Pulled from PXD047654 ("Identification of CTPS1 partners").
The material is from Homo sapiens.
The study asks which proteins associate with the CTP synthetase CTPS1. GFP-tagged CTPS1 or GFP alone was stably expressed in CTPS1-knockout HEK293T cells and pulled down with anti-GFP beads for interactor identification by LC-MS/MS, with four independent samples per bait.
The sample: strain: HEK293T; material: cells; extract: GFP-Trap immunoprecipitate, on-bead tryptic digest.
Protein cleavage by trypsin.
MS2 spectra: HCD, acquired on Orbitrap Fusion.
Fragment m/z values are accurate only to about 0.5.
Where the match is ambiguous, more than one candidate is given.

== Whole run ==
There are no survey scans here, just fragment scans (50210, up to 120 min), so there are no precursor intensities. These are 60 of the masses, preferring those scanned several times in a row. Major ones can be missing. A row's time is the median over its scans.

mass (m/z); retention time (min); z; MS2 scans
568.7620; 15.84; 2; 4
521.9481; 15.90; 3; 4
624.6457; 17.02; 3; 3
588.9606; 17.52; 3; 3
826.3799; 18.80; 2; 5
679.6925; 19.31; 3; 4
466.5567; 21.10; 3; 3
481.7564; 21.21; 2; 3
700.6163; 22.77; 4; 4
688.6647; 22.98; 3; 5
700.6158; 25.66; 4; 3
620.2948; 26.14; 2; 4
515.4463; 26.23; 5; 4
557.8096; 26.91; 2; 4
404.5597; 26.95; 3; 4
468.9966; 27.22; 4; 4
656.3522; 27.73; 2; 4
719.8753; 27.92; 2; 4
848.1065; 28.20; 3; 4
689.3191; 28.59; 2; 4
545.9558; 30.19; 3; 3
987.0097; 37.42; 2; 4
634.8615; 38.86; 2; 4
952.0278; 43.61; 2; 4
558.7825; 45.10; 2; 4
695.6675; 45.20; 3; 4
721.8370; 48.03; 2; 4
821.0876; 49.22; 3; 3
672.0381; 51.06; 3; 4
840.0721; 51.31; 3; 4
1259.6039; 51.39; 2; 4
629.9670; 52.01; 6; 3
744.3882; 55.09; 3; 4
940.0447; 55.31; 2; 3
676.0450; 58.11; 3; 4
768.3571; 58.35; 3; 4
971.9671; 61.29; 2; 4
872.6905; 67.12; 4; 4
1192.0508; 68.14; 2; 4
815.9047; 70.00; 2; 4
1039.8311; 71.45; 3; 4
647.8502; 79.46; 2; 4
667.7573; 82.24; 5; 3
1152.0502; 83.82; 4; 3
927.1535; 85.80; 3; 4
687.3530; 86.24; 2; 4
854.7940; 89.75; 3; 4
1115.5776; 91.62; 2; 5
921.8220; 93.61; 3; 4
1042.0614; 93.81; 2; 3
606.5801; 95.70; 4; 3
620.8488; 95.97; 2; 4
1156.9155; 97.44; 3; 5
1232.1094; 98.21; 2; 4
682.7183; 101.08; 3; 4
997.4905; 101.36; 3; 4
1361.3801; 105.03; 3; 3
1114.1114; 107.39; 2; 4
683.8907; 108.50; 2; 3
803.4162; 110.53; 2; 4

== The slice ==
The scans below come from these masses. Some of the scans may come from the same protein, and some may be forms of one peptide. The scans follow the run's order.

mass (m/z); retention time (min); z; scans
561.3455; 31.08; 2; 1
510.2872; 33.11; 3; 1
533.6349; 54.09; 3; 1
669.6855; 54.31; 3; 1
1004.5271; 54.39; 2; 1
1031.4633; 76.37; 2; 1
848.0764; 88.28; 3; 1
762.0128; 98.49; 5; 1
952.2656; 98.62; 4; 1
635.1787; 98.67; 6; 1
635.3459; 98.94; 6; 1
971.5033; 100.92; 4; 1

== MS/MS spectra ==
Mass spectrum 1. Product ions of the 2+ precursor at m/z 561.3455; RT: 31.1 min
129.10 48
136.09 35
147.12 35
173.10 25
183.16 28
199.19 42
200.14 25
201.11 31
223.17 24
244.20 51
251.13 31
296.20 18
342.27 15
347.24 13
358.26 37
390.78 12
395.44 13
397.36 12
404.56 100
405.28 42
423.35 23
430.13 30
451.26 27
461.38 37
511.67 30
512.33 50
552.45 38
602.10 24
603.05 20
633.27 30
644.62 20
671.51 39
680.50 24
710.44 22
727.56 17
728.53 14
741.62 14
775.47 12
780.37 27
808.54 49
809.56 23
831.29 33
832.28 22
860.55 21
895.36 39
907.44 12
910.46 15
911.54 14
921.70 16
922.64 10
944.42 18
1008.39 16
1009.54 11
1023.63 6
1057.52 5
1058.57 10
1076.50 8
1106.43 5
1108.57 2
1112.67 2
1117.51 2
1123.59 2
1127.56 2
Peptide call: VTLHIKWPK
Confidence: 0.99
Protein: ATP-dependent RNA helicase DHX30 (DHX30, Q7L2E3)
Marked peaks:
y1-18: 129.10
y1: 147.12
a2: 173.10
b2-18: 183.16
b2: 201.11
y2: 244.20
b3-18: 296.20
y3: 430.13
b4: 451.26
y7^2+: 461.38
prec-18^2+: 552.45
y5: 671.51
y6: 808.54
y6 isotope: 809.56
b7-18: 860.55
y7: 921.70
y7 isotope: 922.64

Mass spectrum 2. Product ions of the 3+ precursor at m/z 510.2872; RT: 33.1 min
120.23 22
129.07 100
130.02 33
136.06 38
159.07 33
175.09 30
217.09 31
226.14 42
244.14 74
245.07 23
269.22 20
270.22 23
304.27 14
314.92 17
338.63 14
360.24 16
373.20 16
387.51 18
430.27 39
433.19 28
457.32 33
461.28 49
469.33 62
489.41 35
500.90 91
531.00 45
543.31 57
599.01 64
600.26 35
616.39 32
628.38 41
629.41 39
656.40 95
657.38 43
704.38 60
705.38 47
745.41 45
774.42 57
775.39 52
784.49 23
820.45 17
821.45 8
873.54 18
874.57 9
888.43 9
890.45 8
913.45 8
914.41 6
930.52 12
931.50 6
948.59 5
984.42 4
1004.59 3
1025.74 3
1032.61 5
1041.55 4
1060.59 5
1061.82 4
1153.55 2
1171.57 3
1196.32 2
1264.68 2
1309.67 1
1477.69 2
Peptide call: ASRDLLKEFPQPK
Confidence: 0.99
Protein: ATP-dependent RNA helicase DHX30 (DHX30, Q7L2E3)
Marked peaks:
immonium F: 120.23
y1-18: 129.07
b2: 159.07
y2-18: 226.14
y2: 244.14
y6^2+: 373.20
b4: 430.27
b8^2+: 457.32
y4: 469.33
b9^2+: 531.00
b5: 543.31
y5: 616.39
b6: 656.40
b6 isotope: 657.38
y6: 745.41
b7: 784.49
y7: 873.54
y7 isotope: 874.57
b8: 913.45
b8 isotope: 914.41
a9: 1032.61
b9: 1060.59

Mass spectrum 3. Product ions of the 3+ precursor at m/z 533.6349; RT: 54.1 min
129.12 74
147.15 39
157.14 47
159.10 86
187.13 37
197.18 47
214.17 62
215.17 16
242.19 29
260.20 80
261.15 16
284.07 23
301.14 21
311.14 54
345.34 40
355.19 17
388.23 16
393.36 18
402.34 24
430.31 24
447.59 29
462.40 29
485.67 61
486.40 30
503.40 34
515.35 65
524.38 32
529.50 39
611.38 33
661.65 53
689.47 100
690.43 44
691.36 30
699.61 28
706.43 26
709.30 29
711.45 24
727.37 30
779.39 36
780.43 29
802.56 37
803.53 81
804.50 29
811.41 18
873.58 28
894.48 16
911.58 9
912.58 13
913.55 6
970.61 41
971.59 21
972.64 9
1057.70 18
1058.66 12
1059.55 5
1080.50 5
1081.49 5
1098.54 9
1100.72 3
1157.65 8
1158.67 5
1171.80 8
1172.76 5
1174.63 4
Peptide call: QIWNSPAISVKDLK
Confidence: 0.99
Protein: Ribosomal oxygenase 2 (RIOX2, Q8IUF8)
Marked peaks:
y1-18: 129.12
y1: 147.15
immonium W: 159.10
a2: 214.17
b2: 242.19
y2: 260.20
y6^2+: 345.34
y9^2+: 485.67
y4: 503.40
y10^2+: 529.50
y6: 689.47
y6 isotope: 690.43
b6-17: 709.30
y7: 802.56
y8: 873.58
y9: 970.61
y9 isotope: 971.59
y10: 1057.70
y10 isotope: 1058.66
y11: 1171.80
y11 isotope: 1172.76

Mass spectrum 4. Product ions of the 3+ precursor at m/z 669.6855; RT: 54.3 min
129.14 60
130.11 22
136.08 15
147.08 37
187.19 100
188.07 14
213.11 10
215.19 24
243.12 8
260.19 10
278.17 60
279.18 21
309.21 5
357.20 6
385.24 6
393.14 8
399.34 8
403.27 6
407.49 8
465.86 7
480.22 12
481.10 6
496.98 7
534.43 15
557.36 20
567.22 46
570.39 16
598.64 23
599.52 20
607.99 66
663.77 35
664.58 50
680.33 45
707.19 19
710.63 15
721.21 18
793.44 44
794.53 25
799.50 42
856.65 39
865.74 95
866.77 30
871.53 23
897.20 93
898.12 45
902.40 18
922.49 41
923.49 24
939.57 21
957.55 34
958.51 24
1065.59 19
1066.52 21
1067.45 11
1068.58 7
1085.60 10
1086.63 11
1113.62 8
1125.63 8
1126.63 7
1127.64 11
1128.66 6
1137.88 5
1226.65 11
Peptide call: TLADRLEGTKELLSSDMK
Confidence: 0.99
Protein: Ribosomal oxygenase 2 (RIOX2, Q8IUF8)
Marked peaks:
y1-18: 129.14
y1: 147.08
a2: 187.19
b2: 215.19
y2-18: 260.19
y2: 278.17
y3: 393.14
y4: 480.22
b10-18^2+: 534.43
b5: 557.36
y5: 567.22
y16^3+ or b11-18^2+: 598.64
b11^2+: 607.99
prec-18^3+: 663.77
b12^2+: 664.58
y6: 680.33
b13^2+: 721.21
y7: 793.44
y7 isotope: 794.53
b7: 799.50
b16-18^2+ or b8: 856.65
b16^2+: 865.74
y16^2+: 897.20
y8: 922.49
y8 isotope: 923.49
b9: 957.55
b9 isotope: 958.51
b10: 1085.60

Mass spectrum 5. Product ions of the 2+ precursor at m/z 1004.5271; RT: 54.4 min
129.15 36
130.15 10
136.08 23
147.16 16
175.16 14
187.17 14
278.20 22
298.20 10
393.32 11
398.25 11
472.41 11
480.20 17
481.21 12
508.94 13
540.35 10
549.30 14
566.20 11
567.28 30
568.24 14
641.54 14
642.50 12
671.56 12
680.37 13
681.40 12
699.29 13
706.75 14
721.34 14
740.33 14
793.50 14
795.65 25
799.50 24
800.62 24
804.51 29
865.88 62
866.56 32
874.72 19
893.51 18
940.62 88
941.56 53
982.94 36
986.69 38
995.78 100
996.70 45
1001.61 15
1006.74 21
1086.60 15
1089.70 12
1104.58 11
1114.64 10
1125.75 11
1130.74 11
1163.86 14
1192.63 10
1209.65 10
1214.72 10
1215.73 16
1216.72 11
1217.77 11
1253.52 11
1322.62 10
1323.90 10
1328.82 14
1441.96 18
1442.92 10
Peptide call: TLADRLEGTKELLSSDMK picked at isotope +1
Confidence: 0.90
Protein: Ribosomal oxygenase 2 (RIOX2, Q8IUF8)
Marked peaks:
y1-18: 129.15
y1: 147.16
a2: 187.17
y2: 278.20
y3: 393.32
y4: 480.20
b5-17: 540.35
y5-18: 549.30
y5: 567.28
y5 isotope: 568.24
y6: 680.37
y7: 793.50
b7: 799.50
b16^2+: 865.88
b11: 1214.72

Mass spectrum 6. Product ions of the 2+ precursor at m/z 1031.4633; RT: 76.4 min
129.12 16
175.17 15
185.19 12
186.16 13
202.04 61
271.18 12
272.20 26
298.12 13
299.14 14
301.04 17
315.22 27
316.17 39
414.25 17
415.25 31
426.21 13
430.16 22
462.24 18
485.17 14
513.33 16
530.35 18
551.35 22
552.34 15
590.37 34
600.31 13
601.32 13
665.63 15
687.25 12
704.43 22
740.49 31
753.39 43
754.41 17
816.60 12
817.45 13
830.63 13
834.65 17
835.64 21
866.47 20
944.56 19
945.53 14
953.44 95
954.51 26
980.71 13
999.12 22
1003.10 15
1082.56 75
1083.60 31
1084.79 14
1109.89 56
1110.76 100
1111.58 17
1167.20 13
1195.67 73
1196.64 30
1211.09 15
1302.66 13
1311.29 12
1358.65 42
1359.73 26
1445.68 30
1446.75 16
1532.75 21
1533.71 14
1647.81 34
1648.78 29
Peptide call: NSNVDSSYLESLYQSCPR
Confidence: 0.99
Protein: Zinc finger CCCH-type antiviral protein 1 (ZC3HAV1, Q7Z2W4)
Marked peaks:
y1: 175.17
b2-17: 185.19
b2: 202.04
y2: 272.20
b3-18: 298.12
b3-17: 299.14
b3: 316.17
b4: 415.25
y4: 462.24
b5-17: 513.33
b5: 530.35
y5: 590.37
b6-17: 600.31
b7-17: 687.25
b7: 704.43
y6: 753.39
y6 isotope: 754.41
y7: 866.47
y8: 953.44
y8 isotope: 954.51
y9: 1082.56
y9 isotope: 1083.60
y10: 1195.67
y11: 1358.65
y11 isotope: 1359.73
y12: 1445.68
y12 isotope: 1446.75
y13: 1532.75
y13 isotope: 1533.71
y14: 1647.81
y14 isotope: 1648.78

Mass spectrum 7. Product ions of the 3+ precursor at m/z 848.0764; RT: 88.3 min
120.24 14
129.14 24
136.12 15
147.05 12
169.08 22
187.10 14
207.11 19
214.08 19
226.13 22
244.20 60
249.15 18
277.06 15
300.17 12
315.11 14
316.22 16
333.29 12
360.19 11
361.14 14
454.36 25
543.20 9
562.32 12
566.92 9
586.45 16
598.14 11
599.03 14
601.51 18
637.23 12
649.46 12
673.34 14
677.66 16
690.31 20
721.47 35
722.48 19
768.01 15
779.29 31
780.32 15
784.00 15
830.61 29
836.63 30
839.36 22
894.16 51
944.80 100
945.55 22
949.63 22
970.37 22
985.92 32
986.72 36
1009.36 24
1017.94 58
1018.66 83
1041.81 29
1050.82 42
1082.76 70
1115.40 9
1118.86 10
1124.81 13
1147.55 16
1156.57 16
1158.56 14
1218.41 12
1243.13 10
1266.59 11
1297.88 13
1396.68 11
Peptide call: GSSFEM(ox)TDDDSAIRALTQFPLPK
Confidence: 0.99
Protein: ATP-dependent RNA helicase DHX30 (DHX30, Q7L2E3)
Marked peaks:
immonium F: 120.24
y1-18: 129.14
y1: 147.05
b3-18: 214.08
y2-18: 226.13
y2: 244.20
b4-18: 361.14
y4: 454.36
y5: 601.51
b6-18: 637.23
y13^2+: 721.47
y14^2+: 779.29
y7: 830.61
y15^2+: 836.63
y16^2+: 894.16
y17^2+: 944.80
y18^2+: 1017.94
y19^2+: 1082.76
y22^2+: 1243.13

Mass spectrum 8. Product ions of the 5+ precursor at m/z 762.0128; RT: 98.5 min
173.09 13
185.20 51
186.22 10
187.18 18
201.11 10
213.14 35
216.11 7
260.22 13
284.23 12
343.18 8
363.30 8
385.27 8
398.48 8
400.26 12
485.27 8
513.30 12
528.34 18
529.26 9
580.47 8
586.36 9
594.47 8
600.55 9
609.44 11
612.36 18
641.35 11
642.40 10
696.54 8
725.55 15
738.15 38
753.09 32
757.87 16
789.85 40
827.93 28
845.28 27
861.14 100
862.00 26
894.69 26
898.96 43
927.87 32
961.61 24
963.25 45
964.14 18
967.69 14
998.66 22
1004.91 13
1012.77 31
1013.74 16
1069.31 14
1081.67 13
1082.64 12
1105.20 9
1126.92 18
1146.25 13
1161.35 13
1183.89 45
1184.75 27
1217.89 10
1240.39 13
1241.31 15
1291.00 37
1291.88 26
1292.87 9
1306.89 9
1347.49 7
Peptide call: IVLATNIAETSITINDIVHVVDSGLHKEERYDLK
Confidence: 0.99
Protein: ATP-dependent RNA helicase DHX30 (DHX30, Q7L2E3)
Marked peaks:
a2: 185.20
b2: 213.14
y2: 260.22
b7^2+: 363.30
b6-18: 594.47
y9^2+: 609.44
b6: 612.36
b7: 725.55
y12^2+: 738.15
y20^3+: 789.85
y14^2+: 845.28
y22^3+: 861.14
y15^2+: 894.69
y23^3+: 898.96
y24^3+: 927.87
y16^2+: 963.25
y17^2+: 1012.77
y18^2+: 1069.31
y19^2+: 1126.92
y20^2+: 1183.89
y21^2+: 1240.39
y22^2+: 1291.00
y23^2+: 1347.49

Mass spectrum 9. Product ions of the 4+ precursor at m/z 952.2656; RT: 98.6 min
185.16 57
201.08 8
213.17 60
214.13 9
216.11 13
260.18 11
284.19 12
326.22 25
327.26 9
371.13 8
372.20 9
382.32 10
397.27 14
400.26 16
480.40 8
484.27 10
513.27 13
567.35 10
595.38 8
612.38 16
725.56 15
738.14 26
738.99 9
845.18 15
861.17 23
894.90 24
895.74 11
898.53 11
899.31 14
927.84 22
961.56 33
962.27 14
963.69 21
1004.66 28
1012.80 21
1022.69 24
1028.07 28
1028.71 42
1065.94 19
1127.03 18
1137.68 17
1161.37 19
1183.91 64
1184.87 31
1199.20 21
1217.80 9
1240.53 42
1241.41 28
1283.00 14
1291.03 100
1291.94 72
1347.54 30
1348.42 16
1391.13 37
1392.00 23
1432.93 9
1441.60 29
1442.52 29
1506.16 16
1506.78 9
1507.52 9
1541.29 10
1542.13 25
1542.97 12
Same neutral mass as scan 8, at another charge and at about the same time. Recurring here: that scan's y19^2+, y20^2+, y21^2+, y22^2+, y22^3+, y23^2+, y23^3+ and y24^3+.
Peptide call: IVLATNIAETSITINDIVHVVDSGLHKEERYDLK
Confidence: 0.99
Protein: ATP-dependent RNA helicase DHX30 (DHX30, Q7L2E3)
Marked peaks:
a2: 185.16
b2: 213.17
y2: 260.18
b3: 326.22
b4: 397.27
b5-18: 480.40
b6-17: 595.38
b6: 612.38
b7: 725.56
y12^2+: 738.14
y14^2+: 845.18
y22^3+: 861.17
y23^3+: 898.53
y24^3+: 927.84
y25^3+: 961.56
y17^2+: 1012.80
y27^3+: 1028.07
y28^3+: 1065.94
y19^2+: 1127.03
y20^2+: 1183.91
y9: 1217.80
y21^2+: 1240.53
y22^2+: 1291.03
y23^2+: 1347.54
y24^2+: 1391.13
y25^2+: 1441.60
y26^2+: 1506.16
y27^2+: 1541.29

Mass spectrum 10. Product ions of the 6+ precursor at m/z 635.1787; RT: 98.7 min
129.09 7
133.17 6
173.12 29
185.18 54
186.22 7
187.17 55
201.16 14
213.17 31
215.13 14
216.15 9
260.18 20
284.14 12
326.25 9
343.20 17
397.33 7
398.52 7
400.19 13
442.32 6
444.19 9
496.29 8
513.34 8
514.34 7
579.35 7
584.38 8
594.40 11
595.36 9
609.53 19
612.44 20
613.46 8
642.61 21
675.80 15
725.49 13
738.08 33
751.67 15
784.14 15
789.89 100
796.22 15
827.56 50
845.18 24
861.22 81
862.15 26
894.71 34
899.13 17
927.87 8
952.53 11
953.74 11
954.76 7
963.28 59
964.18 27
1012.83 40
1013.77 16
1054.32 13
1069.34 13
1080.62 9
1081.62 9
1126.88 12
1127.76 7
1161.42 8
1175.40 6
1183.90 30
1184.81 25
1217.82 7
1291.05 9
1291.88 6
The same neutral mass as scan 8, at another charge and at about the same time. Shared peaks include that scan's y17^2+, y18^2+, y19^2+, y20^2+, y20^3+, y22^2+, y22^3+ and y24^3+.
Peptide call: IVLATNIAETSITINDIVHVVDSGLHKEERYDLK
Confidence: 0.99
Protein: ATP-dependent RNA helicase DHX30 (DHX30, Q7L2E3)
Marked peaks:
y1-18: 129.09
a2: 185.18
b2: 213.17
y2: 260.18
b3: 326.25
b4: 397.33
a6: 584.38
b6-18: 594.40
y9^2+: 609.53
b6: 612.44
b6 isotope: 613.46
b7: 725.49
y12^2+: 738.08
y19^3+: 751.67
y20^3+: 789.89
y21^3+: 827.56
y14^2+: 845.18
y22^3+: 861.22
y15^2+: 894.71
y24^3+: 927.87
y7: 952.53
y16^2+: 963.28
y17^2+: 1012.83
y18^2+: 1069.34
y8: 1080.62
y19^2+: 1126.88
y20^2+: 1183.90
y9: 1217.82
y22^2+: 1291.05

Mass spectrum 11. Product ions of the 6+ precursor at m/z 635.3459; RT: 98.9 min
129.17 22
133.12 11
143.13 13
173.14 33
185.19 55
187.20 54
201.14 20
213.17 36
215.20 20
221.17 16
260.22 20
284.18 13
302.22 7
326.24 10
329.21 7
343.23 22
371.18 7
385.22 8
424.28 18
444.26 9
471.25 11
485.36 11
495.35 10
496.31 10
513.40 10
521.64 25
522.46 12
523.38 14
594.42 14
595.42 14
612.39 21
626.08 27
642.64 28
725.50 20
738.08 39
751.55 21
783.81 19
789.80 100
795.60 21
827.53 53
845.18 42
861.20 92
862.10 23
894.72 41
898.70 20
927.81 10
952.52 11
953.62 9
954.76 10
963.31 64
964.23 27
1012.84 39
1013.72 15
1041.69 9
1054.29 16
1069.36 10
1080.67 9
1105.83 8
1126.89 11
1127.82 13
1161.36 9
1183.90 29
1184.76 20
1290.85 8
Peptide call: IVLATNIAETSITINDIVHVVDSGLHKEERYDLK picked at isotope +1
Confidence: 0.98
Protein: ATP-dependent RNA helicase DHX30 (DHX30, Q7L2E3)
Marked peaks:
y1-18: 129.17
a2: 185.19
b2: 213.17
y2: 260.22
b3: 326.24
b6-18: 594.42
b6: 612.39
b7: 725.50
y12^2+: 738.08
y19^3+: 751.55
y20^3+: 789.80
y13^2+: 795.60
y21^3+: 827.53
y14^2+: 845.18
y22^3+: 861.20
y15^2+: 894.72
y23^3+: 898.70
y24^3+: 927.81
y7: 952.52
y16^2+: 963.31
y17^2+: 1012.84
y18^2+: 1069.36
y8: 1080.67
y19^2+: 1126.89
y20^2+: 1183.90
y22^2+: 1290.85

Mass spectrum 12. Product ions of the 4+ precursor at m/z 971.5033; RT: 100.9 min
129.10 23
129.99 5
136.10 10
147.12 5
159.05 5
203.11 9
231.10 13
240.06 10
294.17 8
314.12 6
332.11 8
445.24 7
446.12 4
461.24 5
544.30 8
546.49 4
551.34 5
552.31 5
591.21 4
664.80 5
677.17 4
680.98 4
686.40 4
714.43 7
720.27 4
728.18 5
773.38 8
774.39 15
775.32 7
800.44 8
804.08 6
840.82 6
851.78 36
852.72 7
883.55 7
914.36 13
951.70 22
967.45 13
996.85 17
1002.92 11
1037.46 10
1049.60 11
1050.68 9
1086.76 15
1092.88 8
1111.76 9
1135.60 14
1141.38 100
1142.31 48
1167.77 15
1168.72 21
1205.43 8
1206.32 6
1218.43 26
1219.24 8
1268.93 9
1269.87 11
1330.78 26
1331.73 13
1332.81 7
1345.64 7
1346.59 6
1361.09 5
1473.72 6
Peptide call: TETFFKEFWEQKPLLIQRDDPALATYYGSLFK picked at isotope +1
Confidence: 0.98
Protein: Ribosomal oxygenase 2 (RIOX2, Q8IUF8)
Marked peaks:
y1-18: 129.10
immonium Y: 136.10
y1: 147.12
immonium W: 159.05
a2: 203.11
b2: 231.10
y2: 294.17
b3-18: 314.12
b3: 332.11
b4-18: 461.24
y5: 551.34
y6: 714.43
y21^3+: 804.08
b20^3+: 851.78
b7: 883.55
y16-18^2+ or y16-17^2+: 914.36
y24^3+: 951.70
b25^3+: 1002.92
y9: 1049.60
y19^2+: 1092.88
y28^3+: 1135.60
y20^2+: 1141.38
y21^2+: 1205.43
y12: 1330.78
y12 isotope: 1331.73
b10: 1345.64
b10 isotope: 1346.59
b22^2+: 1361.09
b11: 1473.72

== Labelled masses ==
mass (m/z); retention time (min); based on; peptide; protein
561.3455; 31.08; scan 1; VTLHIKWPK; DHX30
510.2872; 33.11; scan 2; ASRDLLKEFPQPK; DHX30
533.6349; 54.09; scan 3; QIWNSPAISVKDLK; RIOX2
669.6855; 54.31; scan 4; TLADRLEGTKELLSSDMK; RIOX2
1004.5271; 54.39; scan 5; TLADRLEGTKELLSSDMK picked at isotope +1; RIOX2
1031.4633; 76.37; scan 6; NSNVDSSYLESLYQSCPR; ZC3HAV1
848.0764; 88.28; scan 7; GSSFEM(ox)TDDDSAIRALTQFPLPK; DHX30
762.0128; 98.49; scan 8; IVLATNIAETSITINDIVHVVDSGLHKEERYDLK; DHX30
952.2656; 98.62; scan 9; IVLATNIAETSITINDIVHVVDSGLHKEERYDLK; DHX30
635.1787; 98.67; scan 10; IVLATNIAETSITINDIVHVVDSGLHKEERYDLK; DHX30
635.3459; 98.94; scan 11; IVLATNIAETSITINDIVHVVDSGLHKEERYDLK picked at isotope +1; DHX30
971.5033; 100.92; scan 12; TETFFKEFWEQKPLLIQRDDPALATYYGSLFK picked at isotope +1; RIOX2

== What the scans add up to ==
- Scans 1, 2, 7, 8, 9, 10 and 11: 4 peptides of ATP-dependent RNA helicase DHX30 (DHX30, Q7L2E3). These scans cover residues 42-54, 87-95, 224-246 and 727-760 of its 1194 residues.
- Scans 3, 4, 5 and 12: 3 peptides of Ribosomal oxygenase 2 (RIOX2, Q8IUF8). These scans cover residues 51-82, 314-331 and 429-442 of its 465 residues.